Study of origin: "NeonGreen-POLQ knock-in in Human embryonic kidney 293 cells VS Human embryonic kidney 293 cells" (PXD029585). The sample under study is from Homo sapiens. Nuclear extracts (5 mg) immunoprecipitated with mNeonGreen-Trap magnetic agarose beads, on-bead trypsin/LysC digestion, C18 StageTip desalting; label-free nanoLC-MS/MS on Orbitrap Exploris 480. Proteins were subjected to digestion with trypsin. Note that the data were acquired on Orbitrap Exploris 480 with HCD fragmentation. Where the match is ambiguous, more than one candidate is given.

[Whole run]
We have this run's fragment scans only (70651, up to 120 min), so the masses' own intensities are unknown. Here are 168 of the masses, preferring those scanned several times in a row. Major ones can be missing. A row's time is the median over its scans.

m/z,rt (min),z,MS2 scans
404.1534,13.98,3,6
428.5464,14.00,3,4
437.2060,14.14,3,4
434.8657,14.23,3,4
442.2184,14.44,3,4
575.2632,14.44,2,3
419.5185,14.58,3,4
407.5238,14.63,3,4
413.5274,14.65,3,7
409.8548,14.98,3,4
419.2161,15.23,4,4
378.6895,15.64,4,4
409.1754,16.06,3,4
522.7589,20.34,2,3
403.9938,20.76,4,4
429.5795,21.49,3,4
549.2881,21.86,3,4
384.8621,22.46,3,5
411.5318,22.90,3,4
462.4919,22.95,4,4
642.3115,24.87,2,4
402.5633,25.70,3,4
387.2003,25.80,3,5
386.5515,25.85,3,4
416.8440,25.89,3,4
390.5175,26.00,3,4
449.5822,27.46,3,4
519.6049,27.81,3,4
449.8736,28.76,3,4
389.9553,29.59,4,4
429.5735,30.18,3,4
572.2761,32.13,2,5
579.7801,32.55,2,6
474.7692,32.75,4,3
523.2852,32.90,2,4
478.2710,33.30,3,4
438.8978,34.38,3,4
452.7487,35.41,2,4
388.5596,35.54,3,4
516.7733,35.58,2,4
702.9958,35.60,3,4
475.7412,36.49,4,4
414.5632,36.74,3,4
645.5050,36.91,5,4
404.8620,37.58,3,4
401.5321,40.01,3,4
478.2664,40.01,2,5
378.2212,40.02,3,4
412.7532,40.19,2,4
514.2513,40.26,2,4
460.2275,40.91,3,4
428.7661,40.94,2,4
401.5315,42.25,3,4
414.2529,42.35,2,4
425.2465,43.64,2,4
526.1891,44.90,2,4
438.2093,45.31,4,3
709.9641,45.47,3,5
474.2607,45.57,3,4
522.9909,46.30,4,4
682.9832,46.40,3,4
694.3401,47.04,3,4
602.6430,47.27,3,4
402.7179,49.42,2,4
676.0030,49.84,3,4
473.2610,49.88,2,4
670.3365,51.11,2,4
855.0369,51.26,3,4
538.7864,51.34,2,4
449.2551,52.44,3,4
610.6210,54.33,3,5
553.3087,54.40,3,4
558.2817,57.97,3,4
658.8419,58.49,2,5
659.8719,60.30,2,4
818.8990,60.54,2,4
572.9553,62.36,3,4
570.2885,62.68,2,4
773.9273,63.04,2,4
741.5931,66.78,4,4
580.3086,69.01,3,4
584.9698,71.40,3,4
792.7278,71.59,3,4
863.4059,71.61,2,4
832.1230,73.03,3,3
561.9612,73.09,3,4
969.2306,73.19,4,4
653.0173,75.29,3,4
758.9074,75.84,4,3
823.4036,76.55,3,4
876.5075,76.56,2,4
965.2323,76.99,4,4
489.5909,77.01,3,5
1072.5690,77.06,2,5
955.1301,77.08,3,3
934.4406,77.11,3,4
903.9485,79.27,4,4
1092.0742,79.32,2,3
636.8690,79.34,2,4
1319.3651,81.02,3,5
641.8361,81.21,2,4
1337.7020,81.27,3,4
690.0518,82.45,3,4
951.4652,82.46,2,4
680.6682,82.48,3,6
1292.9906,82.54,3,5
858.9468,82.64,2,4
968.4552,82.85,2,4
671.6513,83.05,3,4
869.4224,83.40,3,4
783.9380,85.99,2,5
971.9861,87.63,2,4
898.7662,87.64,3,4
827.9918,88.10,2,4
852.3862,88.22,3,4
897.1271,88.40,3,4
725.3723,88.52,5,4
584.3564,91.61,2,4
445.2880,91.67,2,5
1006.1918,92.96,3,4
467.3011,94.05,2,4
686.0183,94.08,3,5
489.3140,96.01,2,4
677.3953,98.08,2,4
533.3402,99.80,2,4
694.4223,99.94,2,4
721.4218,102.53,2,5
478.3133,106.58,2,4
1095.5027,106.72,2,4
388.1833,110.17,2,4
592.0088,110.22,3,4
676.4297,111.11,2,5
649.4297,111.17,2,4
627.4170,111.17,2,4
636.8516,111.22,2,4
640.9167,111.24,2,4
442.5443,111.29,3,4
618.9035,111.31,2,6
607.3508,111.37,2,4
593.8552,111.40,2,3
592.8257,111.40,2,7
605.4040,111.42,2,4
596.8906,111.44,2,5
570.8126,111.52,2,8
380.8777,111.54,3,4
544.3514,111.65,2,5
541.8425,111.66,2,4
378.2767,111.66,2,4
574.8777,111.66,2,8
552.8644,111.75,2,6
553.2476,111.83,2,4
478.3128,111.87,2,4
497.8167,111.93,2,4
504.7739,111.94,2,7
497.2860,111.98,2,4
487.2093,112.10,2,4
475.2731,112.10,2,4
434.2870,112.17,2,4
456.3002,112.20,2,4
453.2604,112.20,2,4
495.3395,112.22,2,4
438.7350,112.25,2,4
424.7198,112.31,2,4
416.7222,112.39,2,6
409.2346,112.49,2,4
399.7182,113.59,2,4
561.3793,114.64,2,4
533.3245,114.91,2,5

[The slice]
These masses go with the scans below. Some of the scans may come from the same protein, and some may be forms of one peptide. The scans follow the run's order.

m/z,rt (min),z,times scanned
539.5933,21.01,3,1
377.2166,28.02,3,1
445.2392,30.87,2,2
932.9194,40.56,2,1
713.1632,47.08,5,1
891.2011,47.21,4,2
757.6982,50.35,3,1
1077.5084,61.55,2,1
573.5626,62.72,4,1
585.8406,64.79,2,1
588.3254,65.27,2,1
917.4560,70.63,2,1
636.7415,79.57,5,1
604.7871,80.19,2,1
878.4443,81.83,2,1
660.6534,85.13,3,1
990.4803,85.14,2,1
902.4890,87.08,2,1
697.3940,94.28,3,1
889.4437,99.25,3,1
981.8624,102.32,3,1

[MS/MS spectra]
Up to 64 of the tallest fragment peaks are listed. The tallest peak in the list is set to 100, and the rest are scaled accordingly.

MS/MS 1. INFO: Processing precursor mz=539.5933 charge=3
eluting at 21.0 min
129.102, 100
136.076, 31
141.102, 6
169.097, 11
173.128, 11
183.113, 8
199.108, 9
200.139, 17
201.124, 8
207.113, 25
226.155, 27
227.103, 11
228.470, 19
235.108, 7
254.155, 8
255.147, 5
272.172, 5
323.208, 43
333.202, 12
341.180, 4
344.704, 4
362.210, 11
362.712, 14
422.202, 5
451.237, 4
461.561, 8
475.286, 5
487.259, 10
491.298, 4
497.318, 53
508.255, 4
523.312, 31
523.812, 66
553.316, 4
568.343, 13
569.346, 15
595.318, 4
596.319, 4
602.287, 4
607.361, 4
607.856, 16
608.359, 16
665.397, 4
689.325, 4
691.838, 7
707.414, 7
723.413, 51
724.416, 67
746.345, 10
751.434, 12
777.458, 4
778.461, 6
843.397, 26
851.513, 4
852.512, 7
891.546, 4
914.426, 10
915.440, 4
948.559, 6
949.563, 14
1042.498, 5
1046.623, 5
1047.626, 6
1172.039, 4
Identified fragments:
136.076,immonium Y
207.113,a2
235.108,b2
255.147,y2-NH3
272.172,y2
422.202,y8^2
461.561,y13^3
487.259,y4
602.287,y5
689.325,y6
691.838,y13^2
746.345,y7
843.397,y8
914.426,y9
1042.498,y10
Matches:
* YAPDKQAPGSDSQPR | 99%
Another precursor seems to contribute: LSAKPAPPKPEPKPR, charge 3, m/z 538.32; its peaks: b2 201.124, y4 497.318, b6 568.343, b7 665.397, y6 723.413, y7 851.513, y8 948.559

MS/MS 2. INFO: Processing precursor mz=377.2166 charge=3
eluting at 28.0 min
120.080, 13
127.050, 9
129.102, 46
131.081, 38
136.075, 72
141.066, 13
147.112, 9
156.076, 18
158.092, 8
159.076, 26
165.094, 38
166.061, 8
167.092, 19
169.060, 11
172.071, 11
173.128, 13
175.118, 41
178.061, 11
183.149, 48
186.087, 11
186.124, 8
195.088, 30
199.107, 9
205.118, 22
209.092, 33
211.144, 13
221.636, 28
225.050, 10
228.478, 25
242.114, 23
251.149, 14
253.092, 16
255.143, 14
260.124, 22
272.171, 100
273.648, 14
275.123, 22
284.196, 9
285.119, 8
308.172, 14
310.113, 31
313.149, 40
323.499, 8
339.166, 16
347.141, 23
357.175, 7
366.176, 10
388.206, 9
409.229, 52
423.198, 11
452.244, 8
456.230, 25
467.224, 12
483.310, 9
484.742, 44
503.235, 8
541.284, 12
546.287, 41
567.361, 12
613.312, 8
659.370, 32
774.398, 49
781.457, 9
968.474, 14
Identified fragments:
129.102,y1-H2O
136.075,immonium Y
147.112,y1
567.361,y5
781.457,y7
Matches:
* YGKDVGLHIK | 90%

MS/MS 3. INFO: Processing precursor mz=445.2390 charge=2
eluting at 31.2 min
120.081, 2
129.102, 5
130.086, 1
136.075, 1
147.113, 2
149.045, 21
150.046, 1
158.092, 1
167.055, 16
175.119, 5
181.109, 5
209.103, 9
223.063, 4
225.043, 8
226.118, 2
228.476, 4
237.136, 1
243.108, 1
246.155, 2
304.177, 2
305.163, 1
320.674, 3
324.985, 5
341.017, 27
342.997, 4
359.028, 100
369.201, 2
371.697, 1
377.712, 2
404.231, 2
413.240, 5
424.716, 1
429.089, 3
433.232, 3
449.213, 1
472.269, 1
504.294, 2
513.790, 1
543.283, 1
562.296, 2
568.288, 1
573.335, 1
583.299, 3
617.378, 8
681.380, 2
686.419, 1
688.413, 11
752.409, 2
Identified fragments:
120.081,immonium F
158.092,y1-NH3
175.119,y1
181.109,a2
209.103,b2
304.177,b3-H2O
305.163,y2-NH3
404.231,y3-NH3
413.240,precursor-CH4SO^2
504.294,y4-CH4SO
568.288,b5
617.378,y5-CH4SO
681.380,y5
688.413,y6-CH4SO
752.409,y6
Matches:
* HALM[Oxidation]VFR | 90%

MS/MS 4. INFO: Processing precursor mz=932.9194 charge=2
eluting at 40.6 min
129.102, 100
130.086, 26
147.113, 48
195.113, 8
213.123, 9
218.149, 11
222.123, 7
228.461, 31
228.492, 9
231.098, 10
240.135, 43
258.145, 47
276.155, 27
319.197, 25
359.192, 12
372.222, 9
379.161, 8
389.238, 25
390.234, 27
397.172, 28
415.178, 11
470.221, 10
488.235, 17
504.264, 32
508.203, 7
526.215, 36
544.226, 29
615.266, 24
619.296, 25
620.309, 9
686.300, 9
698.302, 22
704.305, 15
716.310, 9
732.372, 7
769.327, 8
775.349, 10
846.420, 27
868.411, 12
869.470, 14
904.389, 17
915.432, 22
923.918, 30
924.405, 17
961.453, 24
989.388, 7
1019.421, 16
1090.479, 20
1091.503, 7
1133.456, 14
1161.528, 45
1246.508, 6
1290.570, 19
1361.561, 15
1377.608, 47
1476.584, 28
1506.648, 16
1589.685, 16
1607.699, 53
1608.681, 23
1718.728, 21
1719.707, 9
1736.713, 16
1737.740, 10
Identified fragments:
129.102,y1-H2O
130.086,y1-NH3
147.113,y1
231.098,internal ET
240.135,b2-H2O
258.145,b2
276.155,y2
359.192,b3
389.238,y3
470.221,b4-H2O
488.235,b4
504.264,y4
615.266,b11-NH3^2
619.296,y5
686.300,b6-H2O
704.305,b6
732.372,y6
775.349,b7
846.420,y7
904.389,b8
923.918,precursor-H2O^2
924.405,precursor-NH3^2
961.453,y8
1019.421,b9
1090.479,y9
1133.456,b10
1161.528,y10
1290.570,y11
1361.561,b12
1377.608,y12
1476.584,b13
1506.648,y13
1589.685,b14
1607.699,y14
1718.728,b15
1719.707,y15-NH3
1736.713,y15
Matches:
* KETESEAEDNLDDLEK | 99%

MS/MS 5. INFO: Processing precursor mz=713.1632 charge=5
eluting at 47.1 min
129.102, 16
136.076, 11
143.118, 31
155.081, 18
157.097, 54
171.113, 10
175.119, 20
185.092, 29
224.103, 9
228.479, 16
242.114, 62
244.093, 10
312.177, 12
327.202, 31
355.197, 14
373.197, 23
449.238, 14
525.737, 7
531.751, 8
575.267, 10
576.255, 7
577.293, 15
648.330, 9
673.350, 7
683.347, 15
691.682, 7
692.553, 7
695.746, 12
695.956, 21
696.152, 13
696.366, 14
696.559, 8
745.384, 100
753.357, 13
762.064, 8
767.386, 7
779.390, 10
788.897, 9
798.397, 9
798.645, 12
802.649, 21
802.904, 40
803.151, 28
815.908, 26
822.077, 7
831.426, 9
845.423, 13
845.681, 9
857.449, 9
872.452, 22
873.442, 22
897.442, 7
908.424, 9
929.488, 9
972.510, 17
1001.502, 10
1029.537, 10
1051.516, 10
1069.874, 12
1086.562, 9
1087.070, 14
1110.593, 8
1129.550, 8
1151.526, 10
Identified fragments:
143.118,internal GL-CO
155.081,internal PG
157.097,a2
171.113,internal GL
175.119,y1
185.092,b2
224.103,b3-H2O
242.114,b3
244.093,internal QD
312.177,y2
327.202,a4
355.197,b4
373.197,y6^2
449.238,y3
525.737,b13^2
575.267,b14^2
577.293,y4
648.330,y5
683.347,y11^2
745.384,y6
753.357,b17^2
815.908,y13^2
872.452,y14^2
873.442,y7
972.510,y16^2
1001.502,y8
1069.874,y30^3
1086.562,y18^2
1087.070,y18^2+i
1129.550,y9
Matches:
* SPGLGGGEGGSHGVIQDLSILHQHVQQQPAQHHR | 99%

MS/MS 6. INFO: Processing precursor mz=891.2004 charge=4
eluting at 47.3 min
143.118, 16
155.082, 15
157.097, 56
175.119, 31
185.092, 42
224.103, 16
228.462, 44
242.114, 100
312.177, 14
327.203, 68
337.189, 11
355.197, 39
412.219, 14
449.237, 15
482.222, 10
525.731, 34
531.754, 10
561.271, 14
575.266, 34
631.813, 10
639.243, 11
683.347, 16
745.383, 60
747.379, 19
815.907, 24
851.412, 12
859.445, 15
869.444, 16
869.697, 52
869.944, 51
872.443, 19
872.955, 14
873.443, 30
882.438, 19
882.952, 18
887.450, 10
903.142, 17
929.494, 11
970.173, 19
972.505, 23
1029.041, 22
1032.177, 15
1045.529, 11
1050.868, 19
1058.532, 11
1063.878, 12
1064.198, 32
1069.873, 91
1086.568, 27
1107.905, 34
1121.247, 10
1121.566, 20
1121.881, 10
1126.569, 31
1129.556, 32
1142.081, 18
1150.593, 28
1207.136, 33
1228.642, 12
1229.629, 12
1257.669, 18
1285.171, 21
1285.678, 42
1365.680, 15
The same neutral mass as scan 5, in a different charge state and at about the same time. Recurring here: that scan's y7, y9, y11^2, y13^2, y14^2, y16^2, y18^2 and y30^3.
Identified fragments:
155.082,internal PG
157.097,a2
175.119,y1
185.092,b2
224.103,b3-H2O
242.114,b3
312.177,y2
327.203,a4
337.189,b4-H2O
355.197,b4
412.219,b5
449.237,y3
525.731,b13^2
575.266,b14^2
631.813,b15^2
683.347,y11^2
745.383,y6
747.379,y12^2
815.907,y13^2
869.444,y33^4
869.697,y33^4+i
869.944,y33^4+2i
872.443,y14^2
873.443,y7
972.505,y16^2
1029.041,y17^2
1050.868,y29^3
1069.873,y30^3
1086.568,y18^2
1126.569,y32^3
1129.556,y9
1142.081,y19-NH3^2
1150.593,y19^2
1207.136,y20^2
1228.642,y10
1285.171,y22^2
1285.678,y22^2+i
1365.680,y11
Matches:
* SPGLGGGEGGSHGVIQDLSILHQHVQQQPAQHHR | 99%

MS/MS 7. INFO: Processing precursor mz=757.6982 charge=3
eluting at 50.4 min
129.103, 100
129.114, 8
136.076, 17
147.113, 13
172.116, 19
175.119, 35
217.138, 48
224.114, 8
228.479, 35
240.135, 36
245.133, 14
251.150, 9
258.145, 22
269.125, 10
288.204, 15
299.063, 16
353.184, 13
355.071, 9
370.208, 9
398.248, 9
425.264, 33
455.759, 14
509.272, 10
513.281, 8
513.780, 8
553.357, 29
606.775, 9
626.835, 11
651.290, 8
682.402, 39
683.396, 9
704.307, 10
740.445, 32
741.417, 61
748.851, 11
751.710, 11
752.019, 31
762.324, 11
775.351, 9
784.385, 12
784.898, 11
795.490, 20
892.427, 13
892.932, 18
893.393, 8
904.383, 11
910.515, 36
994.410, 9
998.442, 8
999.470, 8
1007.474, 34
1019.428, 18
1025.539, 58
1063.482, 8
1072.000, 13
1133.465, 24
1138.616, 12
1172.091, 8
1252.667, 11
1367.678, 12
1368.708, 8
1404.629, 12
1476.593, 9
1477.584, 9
Compared with scan 4, the neutral mass is about 406.25 Da heavier. Recurring here: scan 4's b2, b6, b7, b8, b9, b10 and b13. Shifted by that mass: that scan's y1 to 553.357 (y4 here), y2 to 682.402 (y5 here), y3 to 795.490 (y6 here), y4 to 910.515 (y7 here), y5 to 1025.539 (y8 here).
Identified fragments:
129.114,immonium R
175.119,y1
240.135,b2-H2O
251.150,internal HL
258.145,b2
288.204,y2
398.248,y6^2
425.264,y3
455.759,y7^2
513.281,y8^2
513.780,y8^2+i
553.357,y4
626.835,y10^2
682.402,y5
704.307,b6
752.019,precursor-NH3^3
775.351,b7
784.385,y13^2
795.490,y6
892.427,y15^2
892.932,y15^2+i
904.383,b8
910.515,y7
1007.474,y17^2
1019.428,b9
1025.539,y8
1063.482,y18-NH3^2
1072.000,y18^2
1133.465,b10
1138.616,y9
1252.667,y10
1367.678,y11
1476.593,b13
1477.584,b13+i
Matches:
* KETESEAEDNLDDLEKHLR | 99%

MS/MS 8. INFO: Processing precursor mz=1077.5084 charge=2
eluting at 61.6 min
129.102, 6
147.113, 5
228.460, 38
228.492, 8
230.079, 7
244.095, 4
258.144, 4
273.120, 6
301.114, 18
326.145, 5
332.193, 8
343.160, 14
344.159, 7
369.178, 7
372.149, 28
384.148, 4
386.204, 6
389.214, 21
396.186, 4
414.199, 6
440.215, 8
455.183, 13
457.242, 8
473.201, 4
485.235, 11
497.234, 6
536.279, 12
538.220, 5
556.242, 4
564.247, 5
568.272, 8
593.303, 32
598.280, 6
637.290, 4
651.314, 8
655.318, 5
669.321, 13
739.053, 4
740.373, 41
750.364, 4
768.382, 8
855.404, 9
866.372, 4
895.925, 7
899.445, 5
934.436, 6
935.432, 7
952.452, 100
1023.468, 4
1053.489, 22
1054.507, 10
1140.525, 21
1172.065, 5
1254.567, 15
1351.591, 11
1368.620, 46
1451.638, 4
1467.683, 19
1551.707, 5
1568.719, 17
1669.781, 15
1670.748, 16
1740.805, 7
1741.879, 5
Identified fragments:
129.102,y1-H2O
147.113,y1
230.079,internal GGD
258.144,y2-NH3
301.114,internal GGDA
332.193,y3
343.160,b4
386.204,a5
389.214,y4
396.186,b5-H2O
414.199,b5
457.242,a6
485.235,b6
536.279,y5
564.247,internal PDFGF
568.272,b7-H2O
593.303,y6
669.321,b8-H2O
740.373,y7
768.382,b9-H2O
855.404,y8
934.436,y9-H2O
935.432,y9-NH3
952.452,y9
1053.489,y10
1140.525,y11
1254.567,y12
1351.591,y13-NH3
1368.620,y13
1467.683,y14
1551.707,y15-NH3
1568.719,y15
1669.781,y16
1740.805,y17
Matches:
* IGGDAATTVNNSTPDFGFGGQK | 99%

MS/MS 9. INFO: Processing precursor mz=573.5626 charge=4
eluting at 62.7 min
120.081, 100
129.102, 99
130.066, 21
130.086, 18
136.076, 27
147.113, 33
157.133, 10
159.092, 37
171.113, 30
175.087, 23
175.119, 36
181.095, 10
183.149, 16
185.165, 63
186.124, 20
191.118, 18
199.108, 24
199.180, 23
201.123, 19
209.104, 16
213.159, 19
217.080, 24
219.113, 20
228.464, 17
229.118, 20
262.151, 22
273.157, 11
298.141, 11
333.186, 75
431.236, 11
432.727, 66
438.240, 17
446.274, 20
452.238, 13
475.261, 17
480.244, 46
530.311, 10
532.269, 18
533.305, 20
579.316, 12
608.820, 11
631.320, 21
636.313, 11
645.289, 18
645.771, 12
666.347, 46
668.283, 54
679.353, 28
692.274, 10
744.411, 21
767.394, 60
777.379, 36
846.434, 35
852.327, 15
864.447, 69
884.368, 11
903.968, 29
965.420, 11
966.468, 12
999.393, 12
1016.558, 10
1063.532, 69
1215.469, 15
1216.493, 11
Identified fragments:
120.081,immonium F
159.092,immonium W
175.119,y1
185.165,a2
213.159,b2
273.157,internal SGK
475.261,y4
532.269,y9^2
631.320,internal PPLEGH
679.353,y6
846.434,y15-H2O^2
903.968,y16^2
1063.532,y9
Matches:
* VLSGKPPLEGHIPTWGFNSVR | 90%

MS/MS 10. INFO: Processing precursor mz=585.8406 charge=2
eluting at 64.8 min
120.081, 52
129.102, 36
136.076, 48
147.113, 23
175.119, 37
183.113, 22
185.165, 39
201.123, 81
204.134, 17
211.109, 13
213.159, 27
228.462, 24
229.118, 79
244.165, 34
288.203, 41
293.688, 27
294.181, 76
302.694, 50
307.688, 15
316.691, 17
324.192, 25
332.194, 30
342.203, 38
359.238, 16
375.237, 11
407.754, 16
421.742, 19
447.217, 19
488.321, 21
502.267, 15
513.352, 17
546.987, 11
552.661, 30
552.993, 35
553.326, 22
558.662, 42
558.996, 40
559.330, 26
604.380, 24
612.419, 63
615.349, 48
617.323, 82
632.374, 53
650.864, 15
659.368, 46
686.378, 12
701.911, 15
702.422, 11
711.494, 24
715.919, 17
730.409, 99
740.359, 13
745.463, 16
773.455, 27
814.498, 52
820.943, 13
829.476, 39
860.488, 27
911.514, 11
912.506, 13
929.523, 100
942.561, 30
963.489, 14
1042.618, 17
Identified fragments:
129.102,y1-H2O
147.113,y1
201.123,a2
204.134,y2
211.109,b2-H2O
229.118,b2
324.192,b3-H2O
332.194,y4
342.203,b3
447.217,y5
617.323,y7
730.409,y8
829.476,y9
942.561,y10
Matches:
* EVLVLGLDGAGK | 99%

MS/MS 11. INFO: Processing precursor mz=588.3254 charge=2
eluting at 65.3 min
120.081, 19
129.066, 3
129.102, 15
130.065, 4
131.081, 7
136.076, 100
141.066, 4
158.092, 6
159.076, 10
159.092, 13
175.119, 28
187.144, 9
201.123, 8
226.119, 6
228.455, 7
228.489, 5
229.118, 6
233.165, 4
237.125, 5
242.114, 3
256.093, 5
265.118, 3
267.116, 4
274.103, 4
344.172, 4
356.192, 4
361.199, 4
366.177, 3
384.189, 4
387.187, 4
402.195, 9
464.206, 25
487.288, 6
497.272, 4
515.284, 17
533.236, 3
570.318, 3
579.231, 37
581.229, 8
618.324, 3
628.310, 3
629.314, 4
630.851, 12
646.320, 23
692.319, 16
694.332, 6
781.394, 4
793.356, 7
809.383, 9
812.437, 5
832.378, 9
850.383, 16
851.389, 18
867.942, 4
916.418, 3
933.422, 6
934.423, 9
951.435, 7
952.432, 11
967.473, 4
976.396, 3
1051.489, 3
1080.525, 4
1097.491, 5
Identified fragments: no ion series assigned
Matches: not identified

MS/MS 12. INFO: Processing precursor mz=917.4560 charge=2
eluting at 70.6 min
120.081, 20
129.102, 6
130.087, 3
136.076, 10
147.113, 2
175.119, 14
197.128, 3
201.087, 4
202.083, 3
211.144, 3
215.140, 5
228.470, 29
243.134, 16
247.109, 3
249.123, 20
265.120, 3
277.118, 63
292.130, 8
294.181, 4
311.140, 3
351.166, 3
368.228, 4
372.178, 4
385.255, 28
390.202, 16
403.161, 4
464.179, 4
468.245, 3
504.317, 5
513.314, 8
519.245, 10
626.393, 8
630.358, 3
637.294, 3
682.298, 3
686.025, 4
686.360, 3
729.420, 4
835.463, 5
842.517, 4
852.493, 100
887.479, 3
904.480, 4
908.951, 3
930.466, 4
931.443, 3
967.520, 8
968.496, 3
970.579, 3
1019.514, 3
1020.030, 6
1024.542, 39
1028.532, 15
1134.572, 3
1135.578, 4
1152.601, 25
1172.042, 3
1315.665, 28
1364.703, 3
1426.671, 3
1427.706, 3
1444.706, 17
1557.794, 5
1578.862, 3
Identified fragments:
120.081,immonium F
136.076,immonium Y
175.119,y1
211.144,internal PI
215.140,internal EI-CO
243.134,internal EI
249.123,a2
277.118,b2
292.130,internal YQ
368.228,y3-NH3
372.178,internal EIE
385.255,y3
390.202,b3
464.179,internal YQGD
468.245,internal PELQ
513.314,y4
519.245,b4
626.393,y5
835.463,y7-NH3
852.493,y7
967.520,y8
1024.542,y9
1135.578,y10-NH3
1152.601,y10
1315.665,y11
1444.706,y12
1557.794,y13
Matches:
* FEIEYQGDPELQPIR | 99%

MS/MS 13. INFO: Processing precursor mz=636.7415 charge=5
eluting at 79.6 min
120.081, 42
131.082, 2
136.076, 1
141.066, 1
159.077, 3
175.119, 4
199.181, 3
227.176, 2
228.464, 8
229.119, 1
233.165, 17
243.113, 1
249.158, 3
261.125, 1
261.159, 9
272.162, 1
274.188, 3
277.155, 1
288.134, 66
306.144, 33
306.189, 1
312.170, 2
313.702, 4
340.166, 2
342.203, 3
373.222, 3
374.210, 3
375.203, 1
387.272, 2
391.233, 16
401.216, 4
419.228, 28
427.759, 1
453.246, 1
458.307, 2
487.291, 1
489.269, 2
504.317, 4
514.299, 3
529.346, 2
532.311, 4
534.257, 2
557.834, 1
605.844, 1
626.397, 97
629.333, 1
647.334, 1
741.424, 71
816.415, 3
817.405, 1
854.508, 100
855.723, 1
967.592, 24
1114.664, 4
Identified fragments: no ion series assigned
Matches: unidentified

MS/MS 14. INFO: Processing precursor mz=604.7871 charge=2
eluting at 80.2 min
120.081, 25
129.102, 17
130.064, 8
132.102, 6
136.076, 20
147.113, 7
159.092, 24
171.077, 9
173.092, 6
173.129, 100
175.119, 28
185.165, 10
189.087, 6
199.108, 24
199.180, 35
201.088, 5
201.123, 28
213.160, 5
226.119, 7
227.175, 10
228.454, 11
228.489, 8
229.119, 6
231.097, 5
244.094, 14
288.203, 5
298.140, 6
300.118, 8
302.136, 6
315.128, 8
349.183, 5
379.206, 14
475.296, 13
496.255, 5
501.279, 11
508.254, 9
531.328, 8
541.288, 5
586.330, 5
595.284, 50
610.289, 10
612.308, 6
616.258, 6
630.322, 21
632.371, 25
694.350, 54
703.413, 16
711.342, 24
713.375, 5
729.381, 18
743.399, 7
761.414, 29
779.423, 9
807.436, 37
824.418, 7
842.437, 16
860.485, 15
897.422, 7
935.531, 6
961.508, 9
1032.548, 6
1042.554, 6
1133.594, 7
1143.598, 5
Identified fragments:
120.081,immonium F
159.092,immonium W
171.077,a2
175.119,y1
349.183,y3
496.255,y4
610.289,y5
711.342,y6
897.422,y7
Matches:
* [Gln->pyro-Glu]-QSIWTNFSSR | 90%

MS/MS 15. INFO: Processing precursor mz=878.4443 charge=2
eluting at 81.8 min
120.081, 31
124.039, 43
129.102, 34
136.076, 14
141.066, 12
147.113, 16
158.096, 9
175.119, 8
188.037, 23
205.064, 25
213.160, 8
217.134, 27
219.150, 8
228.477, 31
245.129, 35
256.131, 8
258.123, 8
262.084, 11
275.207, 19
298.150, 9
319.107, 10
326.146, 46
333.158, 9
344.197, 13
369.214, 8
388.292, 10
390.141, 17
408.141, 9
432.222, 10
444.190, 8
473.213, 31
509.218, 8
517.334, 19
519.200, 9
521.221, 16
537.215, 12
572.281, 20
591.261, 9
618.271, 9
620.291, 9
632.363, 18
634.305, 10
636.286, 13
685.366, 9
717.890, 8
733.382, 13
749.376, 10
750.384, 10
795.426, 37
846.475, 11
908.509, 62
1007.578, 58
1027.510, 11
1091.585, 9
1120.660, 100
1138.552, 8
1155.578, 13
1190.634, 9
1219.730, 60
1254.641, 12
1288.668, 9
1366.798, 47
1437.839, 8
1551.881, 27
Identified fragments:
120.081,immonium F
129.102,y1-H2O
136.076,immonium Y
147.113,y1
258.123,b2
1027.510,y8
1138.552,y9-NH3
1155.578,y9
1190.634,y10-CH4SO
1254.641,y10
Matches:
* WAPFVQENLLM[Oxidation]YTK | 90%
Another precursor seems to contribute: GM[Oxidation]GGAFVLVLYDEIKK, charge 2, m/z 878.47; its peaks: b2 205.064, b3 262.084, y2 275.207, b4 319.107, y3 388.292, y4 517.334, b6 537.215, y5 632.363, y6 795.426, y7 908.509, y8 1007.578, y9 1120.660, y10 1219.730, y11 1366.798, y12 1437.839, y14 1551.881

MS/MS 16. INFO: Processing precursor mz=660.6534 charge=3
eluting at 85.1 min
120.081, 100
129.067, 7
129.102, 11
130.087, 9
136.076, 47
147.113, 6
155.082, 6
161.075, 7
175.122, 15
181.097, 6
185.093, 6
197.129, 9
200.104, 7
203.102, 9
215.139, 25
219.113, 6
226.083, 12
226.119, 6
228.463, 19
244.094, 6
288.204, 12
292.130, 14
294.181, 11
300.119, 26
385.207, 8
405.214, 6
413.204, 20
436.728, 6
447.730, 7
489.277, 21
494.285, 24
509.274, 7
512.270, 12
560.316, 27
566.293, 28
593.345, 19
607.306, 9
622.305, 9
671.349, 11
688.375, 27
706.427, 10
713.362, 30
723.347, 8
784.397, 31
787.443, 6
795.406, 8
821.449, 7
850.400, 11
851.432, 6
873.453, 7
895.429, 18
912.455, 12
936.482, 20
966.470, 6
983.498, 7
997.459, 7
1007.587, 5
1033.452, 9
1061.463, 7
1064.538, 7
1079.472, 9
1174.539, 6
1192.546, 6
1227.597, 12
Identified fragments:
120.081,immonium F
129.102,y1-H2O
130.087,y1-NH3
136.076,immonium Y
147.113,y1
185.093,b2-H2O
200.104,internal AQ
203.102,b2
219.113,internal FA
226.083,internal EN-H2O
244.094,internal EN
292.130,internal YQ
294.181,y2
405.214,y3-NH3
447.730,y8-H2O^2
509.274,y4
566.293,y5
607.306,b5
713.362,y6
784.397,y7
850.400,b7
895.429,y8-NH3
912.455,y8
966.470,y9-NH3
983.498,y9
997.459,b8
1227.597,y11-NH3
Matches:
* TTYQIENFAQAFGSQFK | 99%

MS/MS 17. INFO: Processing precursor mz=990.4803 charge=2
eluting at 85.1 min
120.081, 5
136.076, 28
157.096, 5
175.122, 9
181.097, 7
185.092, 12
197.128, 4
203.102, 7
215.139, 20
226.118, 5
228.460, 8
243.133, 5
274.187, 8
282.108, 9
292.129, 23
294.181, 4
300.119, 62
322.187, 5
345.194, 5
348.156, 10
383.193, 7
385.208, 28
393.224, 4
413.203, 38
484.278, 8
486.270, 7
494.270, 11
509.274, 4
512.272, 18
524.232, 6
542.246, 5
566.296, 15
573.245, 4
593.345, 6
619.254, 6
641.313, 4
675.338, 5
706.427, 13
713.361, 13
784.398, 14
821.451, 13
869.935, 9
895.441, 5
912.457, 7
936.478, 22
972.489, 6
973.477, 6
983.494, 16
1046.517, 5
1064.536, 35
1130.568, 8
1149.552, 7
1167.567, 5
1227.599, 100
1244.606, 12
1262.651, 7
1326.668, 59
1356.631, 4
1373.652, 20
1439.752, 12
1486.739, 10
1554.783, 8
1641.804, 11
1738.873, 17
The same neutral mass as scan 16, at another charge and at about the same time. Recurring here: that scan's b2, y2, y4, y5, y6, y7, y8 and y9.
Identified fragments:
120.081,immonium F
136.076,immonium Y
185.092,b2-H2O
203.102,b2
292.129,internal FGS
294.181,y2
348.156,b3-H2O
509.274,y4
566.296,y5
713.361,y6
784.398,y7
895.441,y8-NH3
912.457,y8
983.494,y9
1130.568,y10
1244.606,y11
1356.631,y12-NH3
1373.652,y12
1486.739,y13
Matches:
* TTYQIENFAQAFGSQFK | 99%

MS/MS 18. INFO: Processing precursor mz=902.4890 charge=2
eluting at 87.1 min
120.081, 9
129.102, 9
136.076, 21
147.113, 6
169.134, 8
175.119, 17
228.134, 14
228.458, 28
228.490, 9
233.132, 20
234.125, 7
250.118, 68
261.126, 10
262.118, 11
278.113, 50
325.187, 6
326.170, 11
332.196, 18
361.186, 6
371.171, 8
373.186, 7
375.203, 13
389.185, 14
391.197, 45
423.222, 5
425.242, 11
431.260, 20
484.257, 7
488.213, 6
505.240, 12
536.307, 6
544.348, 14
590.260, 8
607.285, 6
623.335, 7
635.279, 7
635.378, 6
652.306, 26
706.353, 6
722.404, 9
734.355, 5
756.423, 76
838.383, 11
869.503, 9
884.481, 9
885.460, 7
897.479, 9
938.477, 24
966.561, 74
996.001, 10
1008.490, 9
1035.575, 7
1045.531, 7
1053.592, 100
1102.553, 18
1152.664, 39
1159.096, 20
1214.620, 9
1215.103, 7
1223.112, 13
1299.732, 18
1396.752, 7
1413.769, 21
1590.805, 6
Identified fragments:
120.081,immonium F
129.102,y1-H2O
136.076,immonium Y
147.113,y1
228.134,internal LN
234.125,internal NF-CO
250.118,a2
262.118,internal NF
278.113,b2
326.170,internal LPD
332.196,y3
361.186,internal NFV
373.186,b3-H2O
375.203,internal LNF
391.197,b3
423.222,internal PLPD
425.242,internal PDIV
431.260,y4
488.213,b4-NH3
505.240,b4
536.307,internal PLPDI
544.348,y5
635.279,b5-NH3
635.378,internal PLPDIV
652.306,b5
734.355,b6-NH3
756.423,y7
869.503,y8
966.561,y9
1035.575,y10-H2O
1053.592,y10
1152.664,y11
1299.732,y12
1396.752,y13-NH3
1413.769,y13
Matches:
* NYLNFVSPLPDIVGQK | 99%

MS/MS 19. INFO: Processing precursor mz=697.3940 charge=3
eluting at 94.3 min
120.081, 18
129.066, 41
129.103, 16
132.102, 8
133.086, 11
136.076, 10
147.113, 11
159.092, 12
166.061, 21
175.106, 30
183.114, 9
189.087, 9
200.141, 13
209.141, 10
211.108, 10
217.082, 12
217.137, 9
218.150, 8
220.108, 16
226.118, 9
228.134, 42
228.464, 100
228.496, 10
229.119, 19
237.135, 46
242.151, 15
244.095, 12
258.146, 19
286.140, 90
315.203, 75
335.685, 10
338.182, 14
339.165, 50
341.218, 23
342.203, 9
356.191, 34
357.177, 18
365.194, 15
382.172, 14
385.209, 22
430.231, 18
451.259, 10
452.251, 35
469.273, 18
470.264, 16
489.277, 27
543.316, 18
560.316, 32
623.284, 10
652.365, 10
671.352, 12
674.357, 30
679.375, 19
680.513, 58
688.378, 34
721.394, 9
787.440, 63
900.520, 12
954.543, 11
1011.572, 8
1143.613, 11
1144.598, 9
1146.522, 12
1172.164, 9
Identified fragments:
129.103,y1-H2O
147.113,y1
200.141,y2-H2O
209.141,a2
218.150,y2
237.135,b2
315.203,y3
342.203,internal DLL
357.177,internal LDQ
365.194,b3
430.231,y4
470.264,internal LLDQ
543.316,y5
674.357,y6
721.394,b6
787.440,y7
900.520,y8
1143.613,y10
Matches:
* VHQLKDLLDQILMLDPAK | 99%

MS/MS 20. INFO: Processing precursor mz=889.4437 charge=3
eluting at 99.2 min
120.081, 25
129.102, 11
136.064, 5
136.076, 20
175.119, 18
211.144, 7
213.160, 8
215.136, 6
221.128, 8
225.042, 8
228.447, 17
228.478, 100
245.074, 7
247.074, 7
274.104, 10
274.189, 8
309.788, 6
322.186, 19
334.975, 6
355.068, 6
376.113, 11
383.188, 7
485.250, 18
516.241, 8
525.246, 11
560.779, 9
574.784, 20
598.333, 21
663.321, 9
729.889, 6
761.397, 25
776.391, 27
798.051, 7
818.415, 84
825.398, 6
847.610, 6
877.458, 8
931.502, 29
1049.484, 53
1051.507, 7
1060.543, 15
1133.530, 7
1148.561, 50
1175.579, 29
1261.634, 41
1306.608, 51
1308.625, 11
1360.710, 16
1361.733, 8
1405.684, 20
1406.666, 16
Identified fragments:
120.081,immonium F
136.076,immonium Y
175.119,y1
213.160,internal VL
245.074,internal DE
247.074,internal MD
274.104,internal TGD
322.186,y2
376.113,internal MDE
485.250,y3
516.241,b10-H2O^2
525.246,b10^2
574.784,b11^2
598.333,y4
663.321,b6
761.397,y5
776.391,b7
818.415,y6
931.502,y7
1049.484,b10
1060.543,y8
1148.561,b11
1175.579,y9
1261.634,b12
1306.608,y10
1360.710,b13
1405.684,y11
Matches:
* KGDQAYLTGDVLVMDELGYLYFR | 99%

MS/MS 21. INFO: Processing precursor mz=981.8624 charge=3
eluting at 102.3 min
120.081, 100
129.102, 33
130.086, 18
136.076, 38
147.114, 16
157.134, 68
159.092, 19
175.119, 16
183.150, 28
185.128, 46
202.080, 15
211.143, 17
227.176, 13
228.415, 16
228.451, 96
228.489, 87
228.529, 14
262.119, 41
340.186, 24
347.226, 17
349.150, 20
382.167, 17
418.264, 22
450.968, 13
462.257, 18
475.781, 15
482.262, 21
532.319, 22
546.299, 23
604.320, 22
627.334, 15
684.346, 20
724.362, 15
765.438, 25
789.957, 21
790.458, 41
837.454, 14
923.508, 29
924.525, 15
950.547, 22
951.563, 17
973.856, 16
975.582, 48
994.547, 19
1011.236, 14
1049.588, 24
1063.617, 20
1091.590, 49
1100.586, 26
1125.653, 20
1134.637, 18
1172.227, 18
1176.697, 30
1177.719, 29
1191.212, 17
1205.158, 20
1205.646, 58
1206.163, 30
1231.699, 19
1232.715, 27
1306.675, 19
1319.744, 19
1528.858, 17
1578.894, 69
Identified fragments:
120.081,immonium F
129.102,y1-H2O
130.086,y1-NH3
147.114,y1
157.134,a2
185.128,b2
340.186,internal PLE
347.226,y3
349.150,internal FNS
418.264,y4
482.262,internal PLEAA
604.320,internal PHLQQ
789.957,y14^2
790.458,y14^2+i
975.582,y9
1205.158,y22^2
1231.699,y11
1578.894,y14
Matches:
* AIFNSPLEAAMAFPHLQQPSFLLASLK via the M+2 peak | 90%

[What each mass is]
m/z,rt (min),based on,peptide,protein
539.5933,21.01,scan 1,YAPDKQAPGSDSQPR,SMPD4
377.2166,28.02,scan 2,YGKDVGLHIK,PRP4K
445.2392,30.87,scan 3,HALM[Oxidation]VFR,SMPD4
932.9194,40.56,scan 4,KETESEAEDNLDDLEK,SRRM1
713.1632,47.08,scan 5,SPGLGGGEGGSHGVIQDLSILHQHVQQQPAQHHR,ZNF281
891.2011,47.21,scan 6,SPGLGGGEGGSHGVIQDLSILHQHVQQQPAQHHR,ZNF281
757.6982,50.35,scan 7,KETESEAEDNLDDLEKHLR,SRRM1
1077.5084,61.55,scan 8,IGGDAATTVNNSTPDFGFGGQK,KHSRP
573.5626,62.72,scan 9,VLSGKPPLEGHIPTWGFNSVR,ARL10
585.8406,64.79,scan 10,EVLVLGLDGAGK,ARL10
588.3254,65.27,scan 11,no label,-
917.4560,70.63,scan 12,FEIEYQGDPELQPIR,SMPD4
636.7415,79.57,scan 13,no label,-
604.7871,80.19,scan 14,[Gln->pyro-Glu]-QSIWTNFSSR,SLC27A4
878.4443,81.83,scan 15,WAPFVQENLLM[Oxidation]YTK,SMPD4
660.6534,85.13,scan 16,TTYQIENFAQAFGSQFK,ZNF281
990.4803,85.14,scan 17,TTYQIENFAQAFGSQFK,ZNF281
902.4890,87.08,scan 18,NYLNFVSPLPDIVGQK,ZNF281
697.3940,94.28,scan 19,VHQLKDLLDQILMLDPAK,PRP4K
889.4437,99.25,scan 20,KGDQAYLTGDVLVMDELGYLYFR,SLC27A4
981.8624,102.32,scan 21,AIFNSPLEAAMAFPHLQQPSFLLASLK via the M+2 peak,SMPD4

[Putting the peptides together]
- Scans 1, 3, 12, 15 and 21: 5 peptides of Sphingomyelin phosphodiesterase 4 (SMPD4, Q9NXE4). These scans cover residues 30-56, 449-463, 469-482, 501-507 and 722-736 of its 866 residues.
- Scans 2 and 19: 2 peptides of Serine/threonine-protein kinase PRP4 homolog (PRP4K, Q13523). These scans cover residues 781-790 and 973-990 of its 1007 residues.
- Scans 4 and 7: 2 peptides of Serine/arginine repetitive matrix protein 1 (SRRM1, Q8IYB3). These scans cover residues 870-888 of its 904 residues.
- Scans 5, 6, 16, 17 and 18: 3 peptides of Zinc finger protein 281 (ZNF281, Q9Y2X9). These scans cover residues 160-193, 478-493 and 824-840 of its 895 residues.
- Scans 9 and 10: 2 peptides of ADP-ribosylation factor-like protein 10 (ARL10, Q8N8L6). These scans cover residues 79-90 and 96-116 of its 244 residues.
- Scans 14 and 20: 2 peptides of Long-chain fatty acid transport protein 4 (SLC27A4, Q6P1M0). These scans cover residues 365-374 and 480-502 of its 643 residues.